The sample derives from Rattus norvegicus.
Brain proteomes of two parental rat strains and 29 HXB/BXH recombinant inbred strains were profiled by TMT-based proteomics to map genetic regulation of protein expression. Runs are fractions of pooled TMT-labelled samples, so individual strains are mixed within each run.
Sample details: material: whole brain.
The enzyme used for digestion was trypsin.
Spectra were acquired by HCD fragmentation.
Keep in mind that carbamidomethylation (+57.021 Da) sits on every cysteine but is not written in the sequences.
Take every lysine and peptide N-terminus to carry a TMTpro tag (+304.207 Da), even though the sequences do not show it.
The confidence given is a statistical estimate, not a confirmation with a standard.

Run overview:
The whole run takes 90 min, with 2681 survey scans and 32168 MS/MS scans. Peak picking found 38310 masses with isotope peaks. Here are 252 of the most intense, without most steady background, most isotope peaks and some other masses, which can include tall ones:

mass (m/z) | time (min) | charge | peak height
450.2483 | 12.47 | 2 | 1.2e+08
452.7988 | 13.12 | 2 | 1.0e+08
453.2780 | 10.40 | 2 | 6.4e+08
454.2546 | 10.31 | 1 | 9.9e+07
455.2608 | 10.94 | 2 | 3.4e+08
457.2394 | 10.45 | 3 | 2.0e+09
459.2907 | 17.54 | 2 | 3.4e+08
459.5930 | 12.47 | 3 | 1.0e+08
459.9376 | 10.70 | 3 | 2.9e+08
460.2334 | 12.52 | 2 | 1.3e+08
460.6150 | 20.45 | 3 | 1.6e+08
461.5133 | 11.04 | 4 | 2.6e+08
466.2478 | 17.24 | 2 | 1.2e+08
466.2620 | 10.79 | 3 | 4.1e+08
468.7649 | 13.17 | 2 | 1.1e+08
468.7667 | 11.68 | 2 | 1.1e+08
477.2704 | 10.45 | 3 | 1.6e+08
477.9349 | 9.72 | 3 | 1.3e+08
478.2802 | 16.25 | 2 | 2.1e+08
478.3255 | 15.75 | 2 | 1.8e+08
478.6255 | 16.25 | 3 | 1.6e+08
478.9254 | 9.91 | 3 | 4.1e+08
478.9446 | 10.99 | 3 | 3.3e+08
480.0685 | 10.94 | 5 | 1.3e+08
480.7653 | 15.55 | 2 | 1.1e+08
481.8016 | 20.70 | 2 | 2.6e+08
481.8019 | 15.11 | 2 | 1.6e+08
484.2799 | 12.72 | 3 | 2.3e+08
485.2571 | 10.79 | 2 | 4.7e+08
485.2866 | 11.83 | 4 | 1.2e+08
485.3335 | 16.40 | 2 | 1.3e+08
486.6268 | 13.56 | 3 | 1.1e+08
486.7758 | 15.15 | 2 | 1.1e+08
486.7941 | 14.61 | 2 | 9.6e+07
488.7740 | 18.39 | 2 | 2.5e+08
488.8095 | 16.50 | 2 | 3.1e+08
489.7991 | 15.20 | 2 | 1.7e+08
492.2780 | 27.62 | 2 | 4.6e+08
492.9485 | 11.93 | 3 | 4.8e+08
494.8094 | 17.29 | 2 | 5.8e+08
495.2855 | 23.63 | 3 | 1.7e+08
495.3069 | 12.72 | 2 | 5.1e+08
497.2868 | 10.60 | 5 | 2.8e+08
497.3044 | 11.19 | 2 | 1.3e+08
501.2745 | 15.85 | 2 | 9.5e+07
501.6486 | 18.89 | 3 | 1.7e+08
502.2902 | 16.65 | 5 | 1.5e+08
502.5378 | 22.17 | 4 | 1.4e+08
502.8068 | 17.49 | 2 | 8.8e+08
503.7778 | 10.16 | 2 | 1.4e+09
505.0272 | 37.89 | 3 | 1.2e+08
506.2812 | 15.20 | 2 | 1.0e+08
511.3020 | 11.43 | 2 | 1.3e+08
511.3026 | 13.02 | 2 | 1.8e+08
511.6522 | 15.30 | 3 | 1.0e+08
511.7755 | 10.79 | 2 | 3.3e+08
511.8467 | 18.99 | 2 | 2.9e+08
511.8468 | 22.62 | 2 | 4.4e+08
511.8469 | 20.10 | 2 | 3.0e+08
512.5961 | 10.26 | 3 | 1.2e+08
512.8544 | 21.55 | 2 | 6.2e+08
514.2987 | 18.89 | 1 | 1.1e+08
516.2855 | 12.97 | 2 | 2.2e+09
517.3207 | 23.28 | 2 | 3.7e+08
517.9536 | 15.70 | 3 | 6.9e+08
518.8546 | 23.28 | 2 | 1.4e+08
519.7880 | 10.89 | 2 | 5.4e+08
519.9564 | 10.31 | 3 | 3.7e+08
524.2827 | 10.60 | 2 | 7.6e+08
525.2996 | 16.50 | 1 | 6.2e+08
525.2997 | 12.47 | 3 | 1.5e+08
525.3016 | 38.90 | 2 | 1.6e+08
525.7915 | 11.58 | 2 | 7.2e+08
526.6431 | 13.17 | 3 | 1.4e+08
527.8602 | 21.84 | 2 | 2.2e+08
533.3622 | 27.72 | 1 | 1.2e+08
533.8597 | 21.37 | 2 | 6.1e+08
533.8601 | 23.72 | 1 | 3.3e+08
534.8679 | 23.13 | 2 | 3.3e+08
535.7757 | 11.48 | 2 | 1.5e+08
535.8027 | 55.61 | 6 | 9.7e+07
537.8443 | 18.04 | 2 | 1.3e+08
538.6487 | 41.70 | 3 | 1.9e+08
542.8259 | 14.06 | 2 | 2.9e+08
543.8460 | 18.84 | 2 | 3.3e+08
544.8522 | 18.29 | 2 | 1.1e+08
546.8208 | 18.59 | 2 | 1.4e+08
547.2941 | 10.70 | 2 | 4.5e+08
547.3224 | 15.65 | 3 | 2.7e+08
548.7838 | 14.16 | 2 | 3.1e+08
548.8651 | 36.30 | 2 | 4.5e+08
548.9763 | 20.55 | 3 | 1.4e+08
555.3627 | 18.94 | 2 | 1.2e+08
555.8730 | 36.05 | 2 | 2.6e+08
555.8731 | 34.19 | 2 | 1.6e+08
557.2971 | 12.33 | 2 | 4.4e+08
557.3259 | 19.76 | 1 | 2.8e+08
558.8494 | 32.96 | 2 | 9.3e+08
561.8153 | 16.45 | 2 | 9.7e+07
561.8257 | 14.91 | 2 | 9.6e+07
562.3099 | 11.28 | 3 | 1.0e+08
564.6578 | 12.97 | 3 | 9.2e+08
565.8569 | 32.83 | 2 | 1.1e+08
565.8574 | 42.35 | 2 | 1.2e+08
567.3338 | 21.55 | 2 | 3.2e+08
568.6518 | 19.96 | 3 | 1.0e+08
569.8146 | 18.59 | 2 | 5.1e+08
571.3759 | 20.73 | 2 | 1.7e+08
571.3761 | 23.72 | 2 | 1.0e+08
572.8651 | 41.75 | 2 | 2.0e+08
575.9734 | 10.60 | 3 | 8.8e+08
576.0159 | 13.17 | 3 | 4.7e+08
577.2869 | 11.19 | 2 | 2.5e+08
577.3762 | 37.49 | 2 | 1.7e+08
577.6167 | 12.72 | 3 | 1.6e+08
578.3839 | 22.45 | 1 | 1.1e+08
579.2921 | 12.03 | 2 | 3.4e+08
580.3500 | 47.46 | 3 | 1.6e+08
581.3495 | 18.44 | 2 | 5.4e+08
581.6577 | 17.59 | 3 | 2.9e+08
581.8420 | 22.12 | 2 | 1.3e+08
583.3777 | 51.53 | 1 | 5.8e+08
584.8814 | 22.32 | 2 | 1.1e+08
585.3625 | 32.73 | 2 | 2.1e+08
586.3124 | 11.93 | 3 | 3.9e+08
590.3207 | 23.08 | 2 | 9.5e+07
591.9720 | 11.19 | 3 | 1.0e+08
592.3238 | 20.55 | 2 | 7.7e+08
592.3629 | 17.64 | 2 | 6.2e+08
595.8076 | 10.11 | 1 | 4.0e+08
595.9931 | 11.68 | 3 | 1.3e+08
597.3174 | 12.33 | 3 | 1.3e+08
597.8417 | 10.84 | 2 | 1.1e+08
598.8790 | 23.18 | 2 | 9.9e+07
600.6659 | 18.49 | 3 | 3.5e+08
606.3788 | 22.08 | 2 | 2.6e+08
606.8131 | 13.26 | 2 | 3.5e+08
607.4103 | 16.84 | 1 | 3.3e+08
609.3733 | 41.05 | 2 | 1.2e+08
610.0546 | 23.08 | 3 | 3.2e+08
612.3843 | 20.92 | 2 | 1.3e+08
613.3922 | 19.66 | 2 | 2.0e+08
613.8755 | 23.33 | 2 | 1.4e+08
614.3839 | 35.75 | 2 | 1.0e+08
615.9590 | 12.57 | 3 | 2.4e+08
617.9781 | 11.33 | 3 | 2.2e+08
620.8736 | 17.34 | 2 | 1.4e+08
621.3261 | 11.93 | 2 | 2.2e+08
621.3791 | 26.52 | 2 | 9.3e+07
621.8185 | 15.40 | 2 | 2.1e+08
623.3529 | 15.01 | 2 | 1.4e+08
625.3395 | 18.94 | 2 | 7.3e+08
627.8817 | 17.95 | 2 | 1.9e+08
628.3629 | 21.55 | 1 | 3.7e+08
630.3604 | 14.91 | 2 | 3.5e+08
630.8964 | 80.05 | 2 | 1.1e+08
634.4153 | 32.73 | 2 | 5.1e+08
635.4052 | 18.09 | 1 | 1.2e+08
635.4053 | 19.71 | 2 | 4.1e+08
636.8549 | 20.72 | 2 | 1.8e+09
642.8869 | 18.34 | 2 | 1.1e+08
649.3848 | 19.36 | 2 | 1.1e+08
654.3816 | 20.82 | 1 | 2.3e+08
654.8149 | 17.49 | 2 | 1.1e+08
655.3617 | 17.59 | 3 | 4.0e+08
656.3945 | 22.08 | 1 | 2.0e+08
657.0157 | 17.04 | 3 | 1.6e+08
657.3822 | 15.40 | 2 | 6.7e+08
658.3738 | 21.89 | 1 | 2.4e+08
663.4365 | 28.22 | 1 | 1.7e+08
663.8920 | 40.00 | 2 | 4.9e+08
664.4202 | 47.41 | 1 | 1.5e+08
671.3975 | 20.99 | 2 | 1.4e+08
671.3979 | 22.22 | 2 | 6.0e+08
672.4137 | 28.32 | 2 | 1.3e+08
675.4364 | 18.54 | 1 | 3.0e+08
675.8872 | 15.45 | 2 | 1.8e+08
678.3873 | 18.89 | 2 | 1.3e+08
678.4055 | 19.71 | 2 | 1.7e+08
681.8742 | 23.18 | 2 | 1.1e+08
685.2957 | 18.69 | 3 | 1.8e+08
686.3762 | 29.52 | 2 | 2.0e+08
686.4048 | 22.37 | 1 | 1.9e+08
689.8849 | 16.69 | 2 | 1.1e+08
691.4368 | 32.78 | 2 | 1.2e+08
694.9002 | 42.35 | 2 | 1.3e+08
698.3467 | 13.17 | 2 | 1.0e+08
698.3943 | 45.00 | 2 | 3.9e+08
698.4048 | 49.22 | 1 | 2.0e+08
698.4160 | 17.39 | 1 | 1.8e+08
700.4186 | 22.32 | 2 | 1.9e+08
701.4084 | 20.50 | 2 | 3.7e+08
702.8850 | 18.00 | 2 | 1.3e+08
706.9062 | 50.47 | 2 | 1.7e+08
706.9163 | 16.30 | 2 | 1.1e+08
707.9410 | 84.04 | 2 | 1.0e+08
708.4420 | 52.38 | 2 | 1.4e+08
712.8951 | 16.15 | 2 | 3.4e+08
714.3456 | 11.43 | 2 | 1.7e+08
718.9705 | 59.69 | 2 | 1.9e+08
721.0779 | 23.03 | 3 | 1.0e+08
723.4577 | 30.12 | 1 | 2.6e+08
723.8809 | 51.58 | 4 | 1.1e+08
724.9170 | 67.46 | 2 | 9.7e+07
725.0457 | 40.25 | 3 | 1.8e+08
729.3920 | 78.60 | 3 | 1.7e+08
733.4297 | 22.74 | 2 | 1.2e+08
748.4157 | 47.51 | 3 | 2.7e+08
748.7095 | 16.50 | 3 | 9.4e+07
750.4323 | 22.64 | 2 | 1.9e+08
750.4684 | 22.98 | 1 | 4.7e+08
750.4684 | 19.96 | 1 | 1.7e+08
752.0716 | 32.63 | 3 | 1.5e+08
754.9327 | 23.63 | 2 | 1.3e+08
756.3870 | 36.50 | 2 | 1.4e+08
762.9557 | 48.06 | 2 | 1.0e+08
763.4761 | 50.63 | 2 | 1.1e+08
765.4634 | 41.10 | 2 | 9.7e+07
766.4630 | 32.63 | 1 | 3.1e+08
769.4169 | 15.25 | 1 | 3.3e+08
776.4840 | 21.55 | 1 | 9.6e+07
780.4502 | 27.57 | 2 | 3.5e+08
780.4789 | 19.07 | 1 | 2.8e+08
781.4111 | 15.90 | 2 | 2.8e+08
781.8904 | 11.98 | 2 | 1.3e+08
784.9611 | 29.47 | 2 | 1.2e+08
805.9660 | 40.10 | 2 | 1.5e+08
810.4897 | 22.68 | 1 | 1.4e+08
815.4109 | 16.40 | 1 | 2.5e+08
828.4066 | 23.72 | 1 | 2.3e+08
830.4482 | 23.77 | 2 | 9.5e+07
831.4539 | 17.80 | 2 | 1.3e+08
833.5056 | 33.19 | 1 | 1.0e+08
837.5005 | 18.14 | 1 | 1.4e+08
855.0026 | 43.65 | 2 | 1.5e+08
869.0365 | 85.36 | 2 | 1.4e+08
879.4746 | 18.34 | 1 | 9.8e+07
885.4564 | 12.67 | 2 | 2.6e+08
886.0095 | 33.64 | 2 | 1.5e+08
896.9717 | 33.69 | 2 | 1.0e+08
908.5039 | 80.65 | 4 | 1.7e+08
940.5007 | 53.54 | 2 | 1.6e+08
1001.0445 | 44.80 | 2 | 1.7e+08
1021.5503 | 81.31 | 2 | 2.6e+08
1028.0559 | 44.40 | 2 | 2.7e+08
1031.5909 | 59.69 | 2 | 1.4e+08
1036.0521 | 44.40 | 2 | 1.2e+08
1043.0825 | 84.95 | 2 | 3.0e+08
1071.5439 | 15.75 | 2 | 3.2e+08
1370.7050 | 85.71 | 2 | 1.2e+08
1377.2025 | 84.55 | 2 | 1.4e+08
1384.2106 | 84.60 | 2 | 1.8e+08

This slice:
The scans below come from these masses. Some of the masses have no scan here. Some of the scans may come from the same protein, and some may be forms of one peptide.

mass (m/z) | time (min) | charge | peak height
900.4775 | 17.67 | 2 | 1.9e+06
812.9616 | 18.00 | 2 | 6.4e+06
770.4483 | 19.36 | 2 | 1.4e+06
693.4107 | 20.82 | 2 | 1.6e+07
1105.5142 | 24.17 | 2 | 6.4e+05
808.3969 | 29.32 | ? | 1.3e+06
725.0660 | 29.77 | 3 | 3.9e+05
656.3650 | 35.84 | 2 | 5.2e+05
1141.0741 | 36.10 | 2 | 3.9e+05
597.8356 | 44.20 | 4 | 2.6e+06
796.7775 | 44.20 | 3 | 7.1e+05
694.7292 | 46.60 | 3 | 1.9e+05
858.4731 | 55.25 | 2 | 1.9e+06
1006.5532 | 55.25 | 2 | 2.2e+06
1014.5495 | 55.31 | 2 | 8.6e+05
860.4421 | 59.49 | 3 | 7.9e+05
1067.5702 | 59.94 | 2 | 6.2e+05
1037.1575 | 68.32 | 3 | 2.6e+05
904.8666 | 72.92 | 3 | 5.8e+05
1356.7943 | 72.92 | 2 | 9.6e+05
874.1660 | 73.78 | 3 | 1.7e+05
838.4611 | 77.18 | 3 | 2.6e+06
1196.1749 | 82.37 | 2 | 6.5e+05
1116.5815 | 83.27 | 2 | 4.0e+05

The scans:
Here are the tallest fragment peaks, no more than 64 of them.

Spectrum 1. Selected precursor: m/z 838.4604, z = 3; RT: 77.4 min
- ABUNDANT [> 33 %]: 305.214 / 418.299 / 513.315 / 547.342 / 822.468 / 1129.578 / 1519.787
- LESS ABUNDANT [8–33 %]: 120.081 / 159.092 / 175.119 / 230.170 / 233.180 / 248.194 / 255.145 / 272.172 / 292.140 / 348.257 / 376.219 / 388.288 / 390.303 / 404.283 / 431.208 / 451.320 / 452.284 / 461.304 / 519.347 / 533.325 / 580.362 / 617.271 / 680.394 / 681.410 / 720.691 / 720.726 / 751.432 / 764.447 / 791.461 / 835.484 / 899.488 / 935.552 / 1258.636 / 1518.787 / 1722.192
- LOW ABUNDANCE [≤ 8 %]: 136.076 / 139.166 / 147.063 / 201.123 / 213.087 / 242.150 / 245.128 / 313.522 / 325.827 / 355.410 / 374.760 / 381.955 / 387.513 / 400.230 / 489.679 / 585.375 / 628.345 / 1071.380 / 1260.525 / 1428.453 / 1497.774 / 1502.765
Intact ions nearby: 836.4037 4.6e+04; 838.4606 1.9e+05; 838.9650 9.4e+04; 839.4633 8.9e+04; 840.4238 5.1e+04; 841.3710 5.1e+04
Possible identities:
* VEFAALQEALTHAM[Oxidation]TEK: 0.99
Interpreted peaks:
120.081 → imm F
305.214 → whole tag
404.283 → b1
451.320 → y1
533.325 → b2
580.362 → y2
680.394 → b3
681.410 → y3
751.432 → b4
764.447 → y4-CH4SO
822.468 → b5
835.484 → y5-CH4SO
899.488 → y5
935.552 → b6

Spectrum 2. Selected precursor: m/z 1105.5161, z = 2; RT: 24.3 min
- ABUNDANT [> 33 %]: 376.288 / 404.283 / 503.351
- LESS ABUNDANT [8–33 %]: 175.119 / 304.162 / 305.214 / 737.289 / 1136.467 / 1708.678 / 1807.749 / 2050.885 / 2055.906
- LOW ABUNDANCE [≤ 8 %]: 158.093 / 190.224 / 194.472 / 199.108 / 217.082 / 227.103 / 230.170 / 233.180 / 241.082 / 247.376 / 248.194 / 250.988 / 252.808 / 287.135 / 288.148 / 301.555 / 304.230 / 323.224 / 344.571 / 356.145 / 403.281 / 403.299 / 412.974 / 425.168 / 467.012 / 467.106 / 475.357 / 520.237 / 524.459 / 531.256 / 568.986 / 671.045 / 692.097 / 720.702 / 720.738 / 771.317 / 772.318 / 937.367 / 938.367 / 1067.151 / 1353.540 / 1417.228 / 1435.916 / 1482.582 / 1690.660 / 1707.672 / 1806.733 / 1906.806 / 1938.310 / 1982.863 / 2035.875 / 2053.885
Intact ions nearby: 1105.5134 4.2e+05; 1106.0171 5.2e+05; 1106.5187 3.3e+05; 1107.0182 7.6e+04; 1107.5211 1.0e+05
Possible identities:
* VVPEESEAQAEGCSEER: 0.99
Interpreted peaks:
158.093 → y1-NH3
175.119 → y1
199.108 → internal-PE-CO
217.082 → internal-ES
227.103 → internal-PE
287.135 → y2-NH3
304.162 → y2
305.214 → whole tag
356.145 → internal-PEE
376.288 → a1
404.283 → b1
475.357 → a2
503.351 → b2
520.237 → y4
737.289 → y6
937.367 → y8
1136.467 → y10
1690.660 → y15-NH3
1707.672 → y15
1806.733 → y16

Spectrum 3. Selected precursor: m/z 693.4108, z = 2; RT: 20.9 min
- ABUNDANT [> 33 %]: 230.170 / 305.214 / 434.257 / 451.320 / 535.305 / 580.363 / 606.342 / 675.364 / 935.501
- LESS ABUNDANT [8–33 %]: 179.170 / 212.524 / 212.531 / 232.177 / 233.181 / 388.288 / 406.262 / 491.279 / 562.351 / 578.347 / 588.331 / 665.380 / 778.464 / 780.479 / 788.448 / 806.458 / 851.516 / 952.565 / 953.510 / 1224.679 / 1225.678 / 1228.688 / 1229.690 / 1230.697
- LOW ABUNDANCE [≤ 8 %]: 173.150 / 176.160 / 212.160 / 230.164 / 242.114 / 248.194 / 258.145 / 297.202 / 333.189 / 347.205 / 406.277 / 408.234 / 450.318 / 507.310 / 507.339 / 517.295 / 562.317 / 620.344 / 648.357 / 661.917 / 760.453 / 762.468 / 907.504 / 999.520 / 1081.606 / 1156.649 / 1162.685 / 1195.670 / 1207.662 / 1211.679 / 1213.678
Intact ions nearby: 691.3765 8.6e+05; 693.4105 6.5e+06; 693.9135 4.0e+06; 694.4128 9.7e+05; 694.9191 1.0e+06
Possible identities:
* ETASIEK: 0.90
Interpreted peaks:
305.214 → whole tag
406.262 → a1
434.257 → b1
451.320 → y1
507.310 → a2
517.295 → b2-H2O
535.305 → b2
562.351 → y2-H2O
578.347 → a3
580.363 → y2
588.331 → b3-H2O
606.342 → b3
675.364 → b4-H2O
762.468 → y4-H2O
778.464 → a5
780.479 → y4
788.448 → b5-H2O
806.458 → b5
851.516 → y5
907.504 → a6
935.501 → b6
952.565 → y6

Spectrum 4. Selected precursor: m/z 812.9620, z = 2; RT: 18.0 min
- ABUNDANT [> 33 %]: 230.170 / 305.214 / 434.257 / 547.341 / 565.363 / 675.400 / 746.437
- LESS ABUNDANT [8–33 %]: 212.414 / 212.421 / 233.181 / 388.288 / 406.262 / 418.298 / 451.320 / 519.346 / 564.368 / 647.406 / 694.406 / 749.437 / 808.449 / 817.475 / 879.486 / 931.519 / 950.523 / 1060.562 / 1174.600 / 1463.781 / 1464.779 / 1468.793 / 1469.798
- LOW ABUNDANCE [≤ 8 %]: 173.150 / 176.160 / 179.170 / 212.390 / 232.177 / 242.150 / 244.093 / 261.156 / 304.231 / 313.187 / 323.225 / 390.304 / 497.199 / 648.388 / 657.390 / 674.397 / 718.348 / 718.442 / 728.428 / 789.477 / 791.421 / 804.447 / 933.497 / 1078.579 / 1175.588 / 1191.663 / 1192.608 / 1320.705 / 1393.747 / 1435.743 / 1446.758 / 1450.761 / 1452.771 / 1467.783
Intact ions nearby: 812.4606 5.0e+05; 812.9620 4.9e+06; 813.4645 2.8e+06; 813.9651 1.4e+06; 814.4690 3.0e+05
Possible identities:
* ELQAANENK: 0.99
Interpreted peaks:
242.150 → internal-LQ
244.093 → internal-NE
305.214 → whole tag
313.187 → internal-LQA
406.262 → a1
434.257 → b1
451.320 → y1
519.346 → a2
547.341 → b2
565.363 → y2
647.406 → a3
657.390 → b3-H2O
675.400 → b3
694.406 → y3
718.442 → a4
728.428 → b4-H2O
746.437 → b4
789.477 → a5
791.421 → y4-NH3
804.447 → prec-NH3++
808.449 → y4
817.475 → b5
879.486 → y5
931.519 → b6
933.497 → y6-NH3
950.523 → y6
1060.562 → b7
1078.579 → y7
1174.600 → b8
1191.663 → y8

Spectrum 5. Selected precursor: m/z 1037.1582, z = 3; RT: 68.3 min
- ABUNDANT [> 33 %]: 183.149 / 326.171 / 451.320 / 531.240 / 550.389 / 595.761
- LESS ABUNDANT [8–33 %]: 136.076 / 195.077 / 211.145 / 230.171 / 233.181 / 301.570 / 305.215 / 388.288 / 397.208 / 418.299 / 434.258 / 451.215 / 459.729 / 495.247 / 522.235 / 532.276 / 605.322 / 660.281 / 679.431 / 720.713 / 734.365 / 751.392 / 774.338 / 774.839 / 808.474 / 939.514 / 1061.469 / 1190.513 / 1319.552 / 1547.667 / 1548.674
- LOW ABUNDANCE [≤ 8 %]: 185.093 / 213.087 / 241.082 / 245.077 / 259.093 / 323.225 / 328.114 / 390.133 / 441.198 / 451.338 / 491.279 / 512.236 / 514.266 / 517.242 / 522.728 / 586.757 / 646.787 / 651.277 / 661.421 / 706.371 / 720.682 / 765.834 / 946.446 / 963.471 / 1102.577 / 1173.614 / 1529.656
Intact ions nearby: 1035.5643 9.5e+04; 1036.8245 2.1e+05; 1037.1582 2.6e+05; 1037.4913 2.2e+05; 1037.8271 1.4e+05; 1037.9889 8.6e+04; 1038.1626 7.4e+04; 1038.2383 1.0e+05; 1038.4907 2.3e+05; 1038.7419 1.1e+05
Possible identities:
* EGNEM[Oxidation]EDEELDPLDAYMEEVK: 0.90
Interpreted peaks:
136.076 → imm Y
305.215 → whole tag
326.171 → internal-LDP
390.133 → internal-MEE
397.208 → internal-PLDA
434.258 → b1
441.198 → internal-DPLD
451.320 → y1
491.279 → b2
550.389 → y2
605.322 → b3
661.421 → y3-H2O
679.431 → y3
706.371 → a4
734.365 → b4
808.474 → y4
939.514 → y5
946.446 → b6-CH4SO
1061.469 → b7-CH4SO
1102.577 → y6
1173.614 → y7
1190.513 → b8-CH4SO
1319.552 → b9-CH4SO
1547.667 → b11-CH4SO
1548.674 → b11-CH4SO 13C

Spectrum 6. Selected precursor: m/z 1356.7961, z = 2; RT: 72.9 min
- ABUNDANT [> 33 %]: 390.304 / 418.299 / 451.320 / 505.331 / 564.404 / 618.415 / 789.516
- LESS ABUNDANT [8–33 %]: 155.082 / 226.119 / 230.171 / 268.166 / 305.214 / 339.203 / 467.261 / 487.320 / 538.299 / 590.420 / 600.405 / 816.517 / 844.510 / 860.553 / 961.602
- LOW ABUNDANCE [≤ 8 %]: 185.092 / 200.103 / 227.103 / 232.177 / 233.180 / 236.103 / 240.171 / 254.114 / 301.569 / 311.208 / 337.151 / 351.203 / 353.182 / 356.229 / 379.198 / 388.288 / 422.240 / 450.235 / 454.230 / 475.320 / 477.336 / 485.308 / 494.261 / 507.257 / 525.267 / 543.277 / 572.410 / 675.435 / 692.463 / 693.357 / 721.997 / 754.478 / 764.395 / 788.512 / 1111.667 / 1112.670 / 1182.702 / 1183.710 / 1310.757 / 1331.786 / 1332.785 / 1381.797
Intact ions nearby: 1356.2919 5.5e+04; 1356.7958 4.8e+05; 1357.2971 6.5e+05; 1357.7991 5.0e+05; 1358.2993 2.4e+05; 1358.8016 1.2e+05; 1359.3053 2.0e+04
Possible identities:
* ISLPEPGLAQAPSSVTAPQIK: 0.99
Interpreted peaks:
155.082 → internal-PG
185.092 → internal-PS
200.103 → internal-AQ
226.119 → internal-PQ
227.103 → internal-PE
268.166 → internal-PGL
305.214 → whole tag
339.203 → internal-PQI
390.304 → a1
418.299 → b1
451.320 → y1
467.261 → internal-PGLAQ
477.336 → a2
487.320 → b2-H2O
494.261 → internal-PEPGL
505.331 → b2
538.299 → internal-PGLAQA
543.277 → internal-PSSVTA
564.404 → y2
590.420 → a3
600.405 → b3-H2O
618.415 → b3
675.435 → y3-NH3
692.463 → y3
789.516 → y4
816.517 → a5
844.510 → b5
860.553 → y5
961.602 → y6
1111.667 → b8
1112.670 → b8 13C
1182.702 → b9
1183.710 → b9 13C
1310.757 → b10
1331.786 → y10
1332.785 → y10 13C
1381.797 → b11

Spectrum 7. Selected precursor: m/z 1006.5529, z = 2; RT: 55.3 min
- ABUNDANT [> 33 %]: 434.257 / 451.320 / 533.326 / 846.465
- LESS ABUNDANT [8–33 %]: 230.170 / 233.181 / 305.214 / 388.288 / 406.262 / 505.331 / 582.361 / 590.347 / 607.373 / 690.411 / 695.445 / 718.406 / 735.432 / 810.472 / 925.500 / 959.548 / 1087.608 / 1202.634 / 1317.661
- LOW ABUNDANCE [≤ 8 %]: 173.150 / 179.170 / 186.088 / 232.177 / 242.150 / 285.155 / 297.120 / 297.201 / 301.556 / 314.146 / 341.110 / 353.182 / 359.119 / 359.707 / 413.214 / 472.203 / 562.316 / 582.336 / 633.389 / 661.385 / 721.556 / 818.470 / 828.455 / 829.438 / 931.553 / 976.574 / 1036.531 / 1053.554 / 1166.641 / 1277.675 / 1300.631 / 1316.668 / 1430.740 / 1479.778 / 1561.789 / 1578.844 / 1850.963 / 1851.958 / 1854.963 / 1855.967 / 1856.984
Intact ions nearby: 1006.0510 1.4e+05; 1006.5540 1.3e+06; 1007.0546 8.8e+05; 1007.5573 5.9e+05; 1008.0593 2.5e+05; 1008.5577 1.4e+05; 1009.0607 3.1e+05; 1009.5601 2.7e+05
Possible identities:
* EVGQQLQDDLMK: 0.99
Interpreted peaks:
186.088 → internal-GQ
242.150 → internal-QL
285.155 → internal-VGQ
305.214 → whole tag
314.146 → internal-GQQ
359.119 → internal-QDD
406.262 → a1
413.214 → internal-VGQQ
434.257 → b1
451.320 → y1
472.203 → internal-LQDD
505.331 → a2
533.326 → b2
582.361 → y2
590.347 → b3
690.411 → a4
695.445 → y3
718.406 → b4
810.472 → y4
818.470 → a5
828.455 → b5-H2O
829.438 → b5-NH3
846.465 → b5
925.500 → y5
931.553 → a6
959.548 → b6
1036.531 → y6-NH3
1053.554 → y6
1087.608 → b7
1166.641 → y7
1202.634 → b8
1277.675 → y8-NH3
1300.631 → b9-NH3
1317.661 → b9
1430.740 → b10
1479.778 → y10
1561.789 → b11
1578.844 → y11

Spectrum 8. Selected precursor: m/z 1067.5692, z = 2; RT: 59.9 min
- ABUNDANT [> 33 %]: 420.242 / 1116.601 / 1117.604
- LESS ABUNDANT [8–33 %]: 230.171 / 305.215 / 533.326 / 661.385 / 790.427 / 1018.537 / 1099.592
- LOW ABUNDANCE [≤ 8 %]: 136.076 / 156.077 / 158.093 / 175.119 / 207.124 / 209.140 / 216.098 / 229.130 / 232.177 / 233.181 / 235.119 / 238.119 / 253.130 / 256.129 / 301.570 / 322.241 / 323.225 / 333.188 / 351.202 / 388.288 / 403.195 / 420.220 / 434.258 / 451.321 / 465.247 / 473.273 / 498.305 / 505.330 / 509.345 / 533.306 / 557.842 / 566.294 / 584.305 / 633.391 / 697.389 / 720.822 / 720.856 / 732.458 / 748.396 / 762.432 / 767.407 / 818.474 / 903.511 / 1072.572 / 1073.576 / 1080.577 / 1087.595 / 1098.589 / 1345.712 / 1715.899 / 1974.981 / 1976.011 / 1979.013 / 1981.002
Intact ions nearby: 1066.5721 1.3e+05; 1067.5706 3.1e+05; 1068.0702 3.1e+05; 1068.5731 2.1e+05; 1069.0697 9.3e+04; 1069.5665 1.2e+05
Possible identities:
* DLQELDPGTISQISSAR: 0.99
Interpreted peaks:
158.093 → y1-NH3
175.119 → y1
216.098 → internal-SQ
229.130 → y2-NH3
238.119 → internal-PGT-H2O
256.129 → internal-PGT
305.215 → whole tag
333.188 → y3
403.195 → y4-NH3
420.220 → y4
420.242 → b1
505.330 → a2
533.306 → y5
533.326 → b2
584.305 → internal-PGTISQ
633.391 → a3
661.385 → b3
748.396 → y7
762.432 → a4
790.427 → b4
903.511 → b5
1018.537 → b6
1098.589 → y11-H2O
1116.601 → y11

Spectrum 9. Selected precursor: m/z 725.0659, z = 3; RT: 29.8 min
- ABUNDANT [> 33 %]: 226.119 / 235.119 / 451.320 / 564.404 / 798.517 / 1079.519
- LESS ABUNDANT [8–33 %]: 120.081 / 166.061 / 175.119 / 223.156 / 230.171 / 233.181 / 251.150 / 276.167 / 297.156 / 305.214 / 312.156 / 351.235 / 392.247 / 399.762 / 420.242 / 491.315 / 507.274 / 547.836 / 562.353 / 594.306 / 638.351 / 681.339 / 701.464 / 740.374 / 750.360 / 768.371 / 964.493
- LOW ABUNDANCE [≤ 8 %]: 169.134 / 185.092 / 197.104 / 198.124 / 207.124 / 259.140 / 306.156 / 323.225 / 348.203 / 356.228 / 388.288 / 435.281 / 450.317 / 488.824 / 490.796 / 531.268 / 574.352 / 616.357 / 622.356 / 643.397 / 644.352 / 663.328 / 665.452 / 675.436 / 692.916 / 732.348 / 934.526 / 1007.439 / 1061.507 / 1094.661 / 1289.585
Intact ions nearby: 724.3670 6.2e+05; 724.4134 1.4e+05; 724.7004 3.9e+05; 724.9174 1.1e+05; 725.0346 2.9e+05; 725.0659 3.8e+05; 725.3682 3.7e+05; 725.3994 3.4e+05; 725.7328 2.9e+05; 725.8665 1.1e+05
Possible identities:
* DSSSSPVDPQAPHIK: 0.99
Interpreted peaks:
185.092 → internal-SP
198.124 → internal-PQ-CO
207.124 → internal-PH-CO
223.156 → internal-HI-CO
226.119 → internal-PQ
235.119 → internal-PH
251.150 → internal-HI
297.156 → internal-PQA
305.214 → whole tag
306.156 → internal-APH
312.156 → internal-PVD
348.203 → internal-PHI
351.235 → y3++
392.247 → a1
399.762 → y4++
420.242 → b1
435.281 → y5++
451.320 → y1
490.796 → y6-NH3++
507.274 → b2
531.268 → internal-PQAPH
547.836 → y7++
564.404 → y2
594.306 → b3
644.352 → internal-PQAPHI
663.328 → b4-H2O
681.339 → b4
701.464 → y3
740.374 → a5
750.360 → b5-H2O
768.371 → b5
798.517 → y4
964.493 → b7
1061.507 → b8-H2O
1079.519 → b8
1094.661 → y7

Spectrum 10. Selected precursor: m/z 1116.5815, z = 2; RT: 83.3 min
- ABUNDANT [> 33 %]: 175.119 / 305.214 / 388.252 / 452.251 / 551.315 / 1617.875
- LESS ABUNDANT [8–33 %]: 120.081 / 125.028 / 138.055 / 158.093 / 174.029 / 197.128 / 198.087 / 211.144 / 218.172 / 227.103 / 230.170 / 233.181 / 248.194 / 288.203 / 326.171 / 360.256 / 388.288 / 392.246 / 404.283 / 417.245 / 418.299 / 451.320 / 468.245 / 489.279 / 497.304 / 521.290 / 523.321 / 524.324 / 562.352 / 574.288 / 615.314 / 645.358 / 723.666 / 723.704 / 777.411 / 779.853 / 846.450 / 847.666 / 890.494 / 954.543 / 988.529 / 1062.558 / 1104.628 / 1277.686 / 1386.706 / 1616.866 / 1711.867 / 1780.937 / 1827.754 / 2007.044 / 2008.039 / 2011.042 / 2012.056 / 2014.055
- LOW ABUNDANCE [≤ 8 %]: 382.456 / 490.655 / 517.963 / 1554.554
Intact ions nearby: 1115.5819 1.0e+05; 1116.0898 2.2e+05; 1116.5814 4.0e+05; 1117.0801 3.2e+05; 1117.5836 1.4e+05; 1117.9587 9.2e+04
Possible identities:
* SEPLDAAVIEEELDELR: 0.99
Interpreted peaks:
158.093 → y1-NH3
175.119 → y1
288.203 → y2
305.214 → whole tag
392.246 → b1
417.245 → y3
521.290 → b2
645.358 → y5
846.450 → b5
988.529 → b7
1386.706 → y12
1711.867 → y15

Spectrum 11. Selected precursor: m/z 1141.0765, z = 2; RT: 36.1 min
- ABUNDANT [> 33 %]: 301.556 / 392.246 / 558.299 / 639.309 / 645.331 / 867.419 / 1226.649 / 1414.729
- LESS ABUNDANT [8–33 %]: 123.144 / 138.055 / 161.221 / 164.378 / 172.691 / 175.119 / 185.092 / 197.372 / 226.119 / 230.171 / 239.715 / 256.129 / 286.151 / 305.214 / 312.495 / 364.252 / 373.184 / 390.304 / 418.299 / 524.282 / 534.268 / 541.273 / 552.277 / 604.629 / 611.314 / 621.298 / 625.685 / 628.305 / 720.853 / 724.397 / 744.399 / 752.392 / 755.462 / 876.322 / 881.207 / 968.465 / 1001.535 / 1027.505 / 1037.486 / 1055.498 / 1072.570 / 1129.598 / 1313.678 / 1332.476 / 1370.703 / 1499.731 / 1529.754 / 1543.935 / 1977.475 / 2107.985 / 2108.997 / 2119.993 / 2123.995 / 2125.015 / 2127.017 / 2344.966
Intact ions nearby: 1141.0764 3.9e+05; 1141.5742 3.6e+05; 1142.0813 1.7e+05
Possible identities:
* SCSIDTSPGAGSLVSPASQR: 0.99
Interpreted peaks:
175.119 → y1
185.092 → internal-SP
226.119 → internal-PGA
256.129 → internal-SPA
286.151 → y2-NH3
305.214 → whole tag
364.252 → a1
373.184 → y3-NH3
392.246 → b1
524.282 → a2
534.268 → b2-H2O
541.273 → y5-NH3
552.277 → b2
558.299 → y5
611.314 → a3
621.298 → b3-H2O
628.305 → y6-NH3
639.309 → b3
645.331 → y6
724.397 → a4
744.399 → y7
752.392 → b4
867.419 → b5
968.465 → b6
1001.535 → y10
1027.505 → a7
1037.486 → b7-H2O
1055.498 → b7
1072.570 → y11
1129.598 → y12
1226.649 → y13
1313.678 → y14
1414.729 → y15
1529.754 → y16

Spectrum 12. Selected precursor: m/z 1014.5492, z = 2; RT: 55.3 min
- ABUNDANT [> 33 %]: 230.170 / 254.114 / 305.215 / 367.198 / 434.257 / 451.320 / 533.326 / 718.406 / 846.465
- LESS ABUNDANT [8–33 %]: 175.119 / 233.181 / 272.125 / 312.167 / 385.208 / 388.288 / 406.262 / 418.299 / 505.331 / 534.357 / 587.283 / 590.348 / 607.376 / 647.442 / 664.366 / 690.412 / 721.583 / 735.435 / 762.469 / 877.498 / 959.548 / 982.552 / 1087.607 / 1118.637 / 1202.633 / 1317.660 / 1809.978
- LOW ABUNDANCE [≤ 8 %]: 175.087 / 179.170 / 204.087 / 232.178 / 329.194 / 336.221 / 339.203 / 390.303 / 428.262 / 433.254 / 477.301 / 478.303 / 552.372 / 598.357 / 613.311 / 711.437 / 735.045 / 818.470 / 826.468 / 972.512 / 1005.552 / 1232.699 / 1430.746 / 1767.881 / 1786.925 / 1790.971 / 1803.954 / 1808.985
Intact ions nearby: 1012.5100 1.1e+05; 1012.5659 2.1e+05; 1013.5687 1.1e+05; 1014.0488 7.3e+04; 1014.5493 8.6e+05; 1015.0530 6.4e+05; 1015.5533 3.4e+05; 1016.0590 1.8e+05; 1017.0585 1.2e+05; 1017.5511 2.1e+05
Against scan 7, the neutral mass is about 15.99 Da heavier. Shared peaks include scan 7's b4, b5, b6, b7, b8, b9, b10 and y1. Shifted by that mass: scan 7's y2 to 598.357, y3 to 711.437, y4 to 826.468.
Possible identities:
* EVGQQLQDDLM[Oxidation]K: 0.99
Interpreted peaks:
305.215 → whole tag
406.262 → a1
434.257 → b1
451.320 → y1
505.331 → a2
533.326 → b2
534.357 → y2-CH4SO
590.348 → b3
598.357 → y2
647.442 → y3-CH4SO
690.412 → a4
711.437 → y3
718.406 → b4
762.469 → y4-CH4SO
818.470 → a5
826.468 → y4
846.465 → b5
877.498 → y5-CH4SO
959.548 → b6
982.552 → prec-CH4SO++
1005.552 → prec-H2O++
1087.607 → b7
1118.637 → y7-CH4SO
1202.633 → b8
1317.660 → b9
1430.746 → b10

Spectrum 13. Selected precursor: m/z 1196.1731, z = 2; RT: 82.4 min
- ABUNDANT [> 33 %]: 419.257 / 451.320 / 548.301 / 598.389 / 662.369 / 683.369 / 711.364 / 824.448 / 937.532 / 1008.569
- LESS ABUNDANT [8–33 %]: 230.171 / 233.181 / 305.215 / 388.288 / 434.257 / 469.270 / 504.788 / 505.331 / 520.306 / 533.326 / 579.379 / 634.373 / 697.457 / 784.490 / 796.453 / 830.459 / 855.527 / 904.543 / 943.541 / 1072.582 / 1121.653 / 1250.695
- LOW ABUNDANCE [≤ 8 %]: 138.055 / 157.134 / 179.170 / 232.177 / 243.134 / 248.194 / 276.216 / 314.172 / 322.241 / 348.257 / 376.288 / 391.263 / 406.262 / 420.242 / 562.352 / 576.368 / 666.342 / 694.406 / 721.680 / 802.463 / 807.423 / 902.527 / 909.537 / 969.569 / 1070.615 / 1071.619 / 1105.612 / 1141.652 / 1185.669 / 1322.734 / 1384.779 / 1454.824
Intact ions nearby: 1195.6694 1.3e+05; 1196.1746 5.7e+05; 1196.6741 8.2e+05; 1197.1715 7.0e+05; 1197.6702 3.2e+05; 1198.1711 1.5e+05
Possible identities:
* NEYLLALEATNASVFK: 0.99
Interpreted peaks:
243.134 → internal-LE
305.215 → whole tag
314.172 → internal-ALE
391.263 → a1
419.257 → b1
451.320 → y1
520.306 → a2
548.301 → b2
598.389 → y2
683.369 → a3
697.457 → y3
711.364 → b3
784.490 → y4
796.453 → a4
807.423 → b4-NH3
824.448 → b4
855.527 → y5
909.537 → a5
937.532 → b5
969.569 → y6
1008.569 → b6
1070.615 → y7
1071.619 → y7 13C
1121.653 → b7
1141.652 → y8
1250.695 → b8
1454.824 → y11

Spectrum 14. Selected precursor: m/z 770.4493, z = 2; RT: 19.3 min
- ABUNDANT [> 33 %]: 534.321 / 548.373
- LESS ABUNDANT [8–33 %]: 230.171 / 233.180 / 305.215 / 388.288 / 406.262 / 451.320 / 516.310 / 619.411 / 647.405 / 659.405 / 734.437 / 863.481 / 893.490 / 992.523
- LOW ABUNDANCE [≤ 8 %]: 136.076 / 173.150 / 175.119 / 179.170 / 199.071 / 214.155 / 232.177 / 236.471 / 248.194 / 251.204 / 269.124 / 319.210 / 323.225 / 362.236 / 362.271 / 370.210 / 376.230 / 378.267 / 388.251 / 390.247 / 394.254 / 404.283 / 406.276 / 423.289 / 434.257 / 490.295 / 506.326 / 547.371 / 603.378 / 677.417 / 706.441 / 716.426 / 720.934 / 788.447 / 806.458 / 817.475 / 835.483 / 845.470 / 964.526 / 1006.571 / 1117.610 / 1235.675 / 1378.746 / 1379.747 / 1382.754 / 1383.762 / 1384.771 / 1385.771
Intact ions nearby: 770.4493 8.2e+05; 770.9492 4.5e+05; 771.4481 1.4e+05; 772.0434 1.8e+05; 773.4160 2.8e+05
Possible identities:
* TQISEEPK: 0.99
Interpreted peaks:
305.215 → whole tag
378.267 → a1
406.262 → b1
451.320 → y1
506.326 → a2
516.310 → b2-H2O
534.321 → b2
548.373 → y2
619.411 → a3
647.405 → b3
659.405 → y3-H2O
677.417 → y3
706.441 → a4
716.426 → b4-H2O
734.437 → b4
788.447 → y4-H2O
806.458 → y4
835.483 → a5
845.470 → b5-H2O
863.481 → b5
893.490 → y5
964.526 → a6
992.523 → b6
1006.571 → y6
1117.610 → y7-NH3

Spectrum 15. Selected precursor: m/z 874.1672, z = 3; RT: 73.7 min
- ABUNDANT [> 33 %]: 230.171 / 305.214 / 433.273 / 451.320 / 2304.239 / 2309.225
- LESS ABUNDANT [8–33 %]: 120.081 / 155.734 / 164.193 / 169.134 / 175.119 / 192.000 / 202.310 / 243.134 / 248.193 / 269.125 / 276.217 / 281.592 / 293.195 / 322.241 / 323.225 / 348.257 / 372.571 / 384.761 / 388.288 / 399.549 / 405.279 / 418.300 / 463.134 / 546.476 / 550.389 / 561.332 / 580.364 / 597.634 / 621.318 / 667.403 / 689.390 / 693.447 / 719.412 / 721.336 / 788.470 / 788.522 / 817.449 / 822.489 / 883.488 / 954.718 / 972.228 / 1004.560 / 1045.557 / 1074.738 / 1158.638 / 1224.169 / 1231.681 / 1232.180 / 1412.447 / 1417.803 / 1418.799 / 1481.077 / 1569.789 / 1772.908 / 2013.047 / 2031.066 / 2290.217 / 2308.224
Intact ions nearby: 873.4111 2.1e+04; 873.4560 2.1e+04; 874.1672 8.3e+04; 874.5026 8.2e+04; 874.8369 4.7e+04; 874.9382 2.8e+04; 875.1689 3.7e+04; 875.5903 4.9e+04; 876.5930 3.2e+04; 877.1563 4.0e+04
Possible identities:
* QQQQLDLERELLELEK: 0.99
Interpreted peaks:
305.214 → whole tag
405.279 → a1
433.273 → b1
451.320 → y1
561.332 → b2
580.364 → y2
667.403 → y8++
689.390 → b3
693.447 → y3
788.470 → y10++
817.449 → b4
822.489 → y4
1045.557 → b6
1158.638 → b7

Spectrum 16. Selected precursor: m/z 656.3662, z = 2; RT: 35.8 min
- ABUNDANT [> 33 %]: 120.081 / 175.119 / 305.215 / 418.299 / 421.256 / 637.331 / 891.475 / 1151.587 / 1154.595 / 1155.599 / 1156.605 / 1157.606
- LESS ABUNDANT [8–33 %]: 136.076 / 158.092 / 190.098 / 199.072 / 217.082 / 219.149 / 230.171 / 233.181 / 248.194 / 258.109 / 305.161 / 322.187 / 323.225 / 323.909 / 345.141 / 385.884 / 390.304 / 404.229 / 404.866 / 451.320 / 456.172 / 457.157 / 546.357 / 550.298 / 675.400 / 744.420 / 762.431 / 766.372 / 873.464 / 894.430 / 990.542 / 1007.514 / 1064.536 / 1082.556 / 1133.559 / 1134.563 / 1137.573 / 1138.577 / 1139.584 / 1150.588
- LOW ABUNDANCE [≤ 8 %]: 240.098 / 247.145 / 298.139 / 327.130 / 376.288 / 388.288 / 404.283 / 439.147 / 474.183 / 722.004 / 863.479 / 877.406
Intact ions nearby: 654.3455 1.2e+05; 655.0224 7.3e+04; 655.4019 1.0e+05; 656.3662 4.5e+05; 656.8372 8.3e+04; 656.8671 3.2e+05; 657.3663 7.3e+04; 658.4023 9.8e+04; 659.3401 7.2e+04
Possible identities:
* IQESEVFR: 0.99
Interpreted peaks:
120.081 → imm F
158.092 → y1-NH3
175.119 → y1
199.072 → internal-ES-H2O
217.082 → internal-ES
219.149 → internal-VF-CO
240.098 → internal-QE-H2O
247.145 → internal-VF
258.109 → internal-QE
305.161 → y2-NH3
305.215 → whole tag
322.187 → y2
327.130 → internal-QES-H2O
345.141 → internal-QES
390.304 → a1
404.229 → y3-NH3
418.299 → b1
421.256 → y3
474.183 → internal-QESE
546.357 → b2
550.298 → y4
637.331 → y5
675.400 → b3
744.420 → b4-H2O
762.431 → b4
766.372 → y6
863.479 → a5
873.464 → b5-H2O
877.406 → y7-NH3
891.475 → b5
894.430 → y7
990.542 → b6

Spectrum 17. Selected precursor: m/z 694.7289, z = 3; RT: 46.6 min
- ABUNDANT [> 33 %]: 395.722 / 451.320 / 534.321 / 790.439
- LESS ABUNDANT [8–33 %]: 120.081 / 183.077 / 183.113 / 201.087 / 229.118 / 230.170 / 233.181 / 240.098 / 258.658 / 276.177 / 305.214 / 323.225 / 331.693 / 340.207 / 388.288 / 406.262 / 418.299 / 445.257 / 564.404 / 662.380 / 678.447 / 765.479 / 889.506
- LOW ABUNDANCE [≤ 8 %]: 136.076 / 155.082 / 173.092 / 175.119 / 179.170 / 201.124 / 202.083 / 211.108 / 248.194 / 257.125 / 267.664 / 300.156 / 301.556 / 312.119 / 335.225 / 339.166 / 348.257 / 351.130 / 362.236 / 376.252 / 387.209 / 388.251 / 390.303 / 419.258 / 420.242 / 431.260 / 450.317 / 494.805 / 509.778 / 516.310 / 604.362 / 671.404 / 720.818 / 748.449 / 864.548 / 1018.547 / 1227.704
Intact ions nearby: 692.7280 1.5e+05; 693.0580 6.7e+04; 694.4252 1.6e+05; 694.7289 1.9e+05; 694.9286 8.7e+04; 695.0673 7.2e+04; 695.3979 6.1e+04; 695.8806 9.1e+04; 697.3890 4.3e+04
Possible identities:
* TQQQVEAEVSNIK: 0.99
Interpreted peaks:
173.092 → internal-EA-CO
183.077 → internal-EA-H2O
201.087 → internal-EA
201.124 → internal-VE-CO
202.083 → internal-SN
211.108 → internal-VE-H2O
229.118 → internal-VE
257.125 → internal-QQ
300.156 → internal-VEA
305.214 → whole tag
406.262 → b1
451.320 → y1
516.310 → b2-H2O
534.321 → b2
564.404 → y2
662.380 → b3
678.447 → y3
748.449 → y4-NH3
765.479 → y4
790.439 → b4
864.548 → y5
889.506 → b5
1018.547 → b6

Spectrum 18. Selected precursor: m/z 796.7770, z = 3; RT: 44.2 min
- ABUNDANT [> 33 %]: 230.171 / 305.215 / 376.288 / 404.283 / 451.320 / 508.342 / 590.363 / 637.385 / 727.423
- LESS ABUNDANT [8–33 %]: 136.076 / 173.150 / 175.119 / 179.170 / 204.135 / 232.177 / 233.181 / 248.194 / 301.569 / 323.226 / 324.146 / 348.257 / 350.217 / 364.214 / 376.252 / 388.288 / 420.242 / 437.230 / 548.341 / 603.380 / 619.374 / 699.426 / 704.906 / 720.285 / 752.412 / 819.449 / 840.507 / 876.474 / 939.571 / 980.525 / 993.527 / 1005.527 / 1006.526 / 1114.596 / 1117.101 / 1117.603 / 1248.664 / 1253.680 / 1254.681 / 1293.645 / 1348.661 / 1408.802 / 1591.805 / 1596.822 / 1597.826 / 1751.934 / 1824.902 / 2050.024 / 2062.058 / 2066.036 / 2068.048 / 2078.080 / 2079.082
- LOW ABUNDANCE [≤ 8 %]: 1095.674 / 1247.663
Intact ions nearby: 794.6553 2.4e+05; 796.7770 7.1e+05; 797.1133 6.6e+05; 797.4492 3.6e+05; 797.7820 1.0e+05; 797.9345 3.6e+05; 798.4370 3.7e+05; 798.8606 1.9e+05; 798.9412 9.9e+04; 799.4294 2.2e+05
Possible identities:
* VWHLVRPTDEVDEGK: 0.99
Interpreted peaks:
305.215 → whole tag
324.146 → internal-WH
350.217 → internal-HLV
364.214 → b3++
376.288 → a1
404.283 → b1
437.230 → internal-WHL
451.320 → y1
508.342 → y2
548.341 → b6++
590.363 → b2
619.374 → y3-H2O
637.385 → y3
699.426 → a3
704.906 → b9++
727.423 → b3
752.412 → y4
840.507 → b4
876.474 → b12++
939.571 → b5
980.525 → y6
1095.674 → b6
1293.645 → y9
1408.802 → b9
1751.934 → b12

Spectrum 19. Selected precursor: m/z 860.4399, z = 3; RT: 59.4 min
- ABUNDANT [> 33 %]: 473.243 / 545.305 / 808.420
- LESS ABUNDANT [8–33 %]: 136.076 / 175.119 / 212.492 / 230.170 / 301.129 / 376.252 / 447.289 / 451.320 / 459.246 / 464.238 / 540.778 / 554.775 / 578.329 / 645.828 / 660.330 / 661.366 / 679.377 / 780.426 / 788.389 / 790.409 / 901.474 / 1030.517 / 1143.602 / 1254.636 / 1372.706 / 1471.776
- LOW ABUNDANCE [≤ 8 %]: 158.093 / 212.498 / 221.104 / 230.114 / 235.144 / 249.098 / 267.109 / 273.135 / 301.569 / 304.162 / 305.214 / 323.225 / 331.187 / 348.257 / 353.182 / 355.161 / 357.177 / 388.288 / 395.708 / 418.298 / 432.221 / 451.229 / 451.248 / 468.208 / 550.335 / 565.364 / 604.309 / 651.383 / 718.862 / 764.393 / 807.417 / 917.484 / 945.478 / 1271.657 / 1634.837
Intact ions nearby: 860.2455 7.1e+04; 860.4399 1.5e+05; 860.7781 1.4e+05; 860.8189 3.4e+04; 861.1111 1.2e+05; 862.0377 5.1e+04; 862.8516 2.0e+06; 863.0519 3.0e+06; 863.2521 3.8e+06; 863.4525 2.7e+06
Possible identities:
* AAMTEHYVTQLELQDLQER: 0.99
Interpreted peaks:
136.076 → imm Y
158.093 → y1-NH3
175.119 → y1
230.114 → internal-TQ
249.098 → internal-EH-H2O
267.109 → internal-EH
273.135 → internal-HY-CO
301.129 → internal-HY
304.162 → y2
305.214 → whole tag
348.257 → a1
357.177 → internal-LQD
376.252 → b1
432.221 → y3
447.289 → b2
464.238 → b6-H2O++
473.243 → b6++
545.305 → y4
550.335 → a3
554.775 → b7++
578.329 → b3
604.309 → b8++
645.828 → b9-H2O++
651.383 → a4
660.330 → y5
661.366 → b4-H2O
679.377 → b4
718.862 → b10++
780.426 → a5
788.389 → y6
790.409 → b5-H2O
808.420 → b5
901.474 → y7
917.484 → a6
945.478 → b6
1030.517 → y8
1143.602 → y9
1254.636 → y10-NH3
1271.657 → y10
1372.706 → y11
1471.776 → y12
1634.837 → y13

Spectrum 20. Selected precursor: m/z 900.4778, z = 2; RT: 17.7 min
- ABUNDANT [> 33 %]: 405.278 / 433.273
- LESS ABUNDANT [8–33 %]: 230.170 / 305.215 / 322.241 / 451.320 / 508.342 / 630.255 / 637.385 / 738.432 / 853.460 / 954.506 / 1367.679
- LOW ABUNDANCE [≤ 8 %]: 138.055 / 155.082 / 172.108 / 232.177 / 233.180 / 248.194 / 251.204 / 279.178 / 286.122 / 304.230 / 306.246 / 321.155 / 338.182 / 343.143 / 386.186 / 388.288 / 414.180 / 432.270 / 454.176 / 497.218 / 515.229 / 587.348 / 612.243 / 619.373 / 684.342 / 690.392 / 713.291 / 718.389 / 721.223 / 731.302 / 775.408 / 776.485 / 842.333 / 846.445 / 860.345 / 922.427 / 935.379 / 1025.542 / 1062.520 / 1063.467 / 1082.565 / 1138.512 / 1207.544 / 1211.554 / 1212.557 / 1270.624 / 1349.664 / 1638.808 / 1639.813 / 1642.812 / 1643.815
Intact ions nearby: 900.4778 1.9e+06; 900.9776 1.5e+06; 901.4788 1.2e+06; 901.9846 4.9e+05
Possible identities:
* QPGMGATDTEGK: 0.99
Interpreted peaks:
155.082 → internal-PG
286.122 → internal-PGM
305.215 → whole tag
343.143 → internal-PGMG
405.278 → a1
414.180 → internal-PGMGA
433.273 → b1
451.320 → y1
508.342 → y2
515.229 → internal-PGMGAT
587.348 → b3
619.373 → y3-H2O
637.385 → y3
684.342 → y11++
690.392 → a4
718.389 → b4
738.432 → y4
775.408 → b5
846.445 → b6
853.460 → y5
954.506 → y6
1025.542 → y7
1062.520 → b8
1082.565 → y8
1270.624 → y10
1349.664 → y11-H2O
1367.679 → y11

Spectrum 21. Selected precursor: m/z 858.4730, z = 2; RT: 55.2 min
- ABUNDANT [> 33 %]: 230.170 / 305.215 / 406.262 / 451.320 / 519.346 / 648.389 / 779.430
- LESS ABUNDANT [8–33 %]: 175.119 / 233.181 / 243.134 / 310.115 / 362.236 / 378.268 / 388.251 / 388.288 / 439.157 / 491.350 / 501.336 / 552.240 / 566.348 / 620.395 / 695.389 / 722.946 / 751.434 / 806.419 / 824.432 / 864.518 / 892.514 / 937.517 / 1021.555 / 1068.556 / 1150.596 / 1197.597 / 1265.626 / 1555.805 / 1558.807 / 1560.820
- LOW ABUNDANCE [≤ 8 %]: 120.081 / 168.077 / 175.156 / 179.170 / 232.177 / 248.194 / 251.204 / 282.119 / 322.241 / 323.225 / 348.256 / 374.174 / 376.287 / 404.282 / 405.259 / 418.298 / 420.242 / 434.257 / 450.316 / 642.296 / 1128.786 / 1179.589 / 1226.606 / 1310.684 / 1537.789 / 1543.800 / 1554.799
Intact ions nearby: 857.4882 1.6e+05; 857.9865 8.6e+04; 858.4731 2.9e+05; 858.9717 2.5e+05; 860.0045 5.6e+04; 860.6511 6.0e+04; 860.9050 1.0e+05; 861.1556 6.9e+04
Possible identities:
* TLEMLEEDK: 0.99
Interpreted peaks:
243.134 → internal-LE
305.215 → whole tag
374.174 → internal-LEM
378.268 → a1
406.262 → b1
451.320 → y1
491.350 → a2
501.336 → b2-H2O
519.346 → b2
566.348 → y2
620.395 → a3
648.389 → b3
695.389 → y3
751.434 → a4
779.430 → b4
806.419 → y4-H2O
824.432 → y4
864.518 → a5
892.514 → b5
937.517 → y5
1021.555 → b6
1068.556 → y6
1150.596 → b7
1179.589 → y7-H2O
1197.597 → y7
1265.626 → b8
1310.684 → y8

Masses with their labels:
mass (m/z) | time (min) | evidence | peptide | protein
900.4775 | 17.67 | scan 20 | QPGMGATDTEGK | Pclo
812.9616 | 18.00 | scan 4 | ELQAANENK | Swap70
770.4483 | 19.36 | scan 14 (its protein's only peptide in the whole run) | TQISEEPK | Cspp1 (rests on one peptide)
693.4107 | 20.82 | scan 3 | ETASIEK | Pclo
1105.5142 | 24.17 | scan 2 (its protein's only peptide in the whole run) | VVPEESEAQAEGCSEER | Nhp2 (rests on one peptide)
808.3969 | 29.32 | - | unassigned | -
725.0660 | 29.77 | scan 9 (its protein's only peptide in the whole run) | DSSSSPVDPQAPHIK | Farp2 (rests on one peptide)
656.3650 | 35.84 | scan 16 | IQESEVFR | Synj1
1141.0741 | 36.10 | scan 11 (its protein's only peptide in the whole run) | SCSIDTSPGAGSLVSPASQR | Limk1 (rests on one peptide)
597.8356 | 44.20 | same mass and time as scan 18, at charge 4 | VWHLVRPTDEVDEGK | Plxnb2
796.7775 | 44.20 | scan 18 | VWHLVRPTDEVDEGK | Plxnb2
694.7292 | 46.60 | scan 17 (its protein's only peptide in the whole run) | TQQQVEAEVSNIK | Cops7b (rests on one peptide)
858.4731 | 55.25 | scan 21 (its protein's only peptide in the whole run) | TLEMLEEDK | Plekhd1 (rests on one peptide)
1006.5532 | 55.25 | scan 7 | EVGQQLQDDLMK | Srgap2
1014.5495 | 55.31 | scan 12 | EVGQQLQDDLM[Oxidation]K | Srgap2
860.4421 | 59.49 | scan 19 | AAMTEHYVTQLELQDLQER | Syne1
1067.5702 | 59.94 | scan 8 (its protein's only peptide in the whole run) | DLQELDPGTISQISSAR | Macf1 (rests on one peptide)
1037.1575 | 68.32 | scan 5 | EGNEM[Oxidation]EDEELDPLDAYMEEVK | Ddx46
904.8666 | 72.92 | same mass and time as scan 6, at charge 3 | ISLPEPGLAQAPSSVTAPQIK | Pclo
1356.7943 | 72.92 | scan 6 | ISLPEPGLAQAPSSVTAPQIK | Pclo
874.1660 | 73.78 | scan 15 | QQQQLDLERELLELEK | Pclo
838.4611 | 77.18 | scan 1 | VEFAALQEALTHAM[Oxidation]TEK | Numa1
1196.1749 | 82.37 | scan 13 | NEYLLALEATNASVFK | Srgap2
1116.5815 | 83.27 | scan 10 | SEPLDAAVIEEELDELR | Syne1

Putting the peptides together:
- Scans 3, 6, 15 and 20: 4 peptides of Protein piccolo (Pclo, Q9JKS6). These scans cover residues 1126-1132, 2279-2299, 3155-3170 and 4936-4947 of its 5085 residues.
- Scans 7, 12 and 13: 2 peptides of SLIT-ROBO Rho GTPase-activating protein 2 (Srgap2, D4A208). These scans cover residues 144-155 and 251-266 of its 1071 residues.
- Scans 10 and 19: 2 peptides of Spectrin repeat containing nuclear envelope protein 1 (Syne1, A0ABK0LEP2). These scans cover residues 3442-3460 and 8180-8196 of its 8820 residues.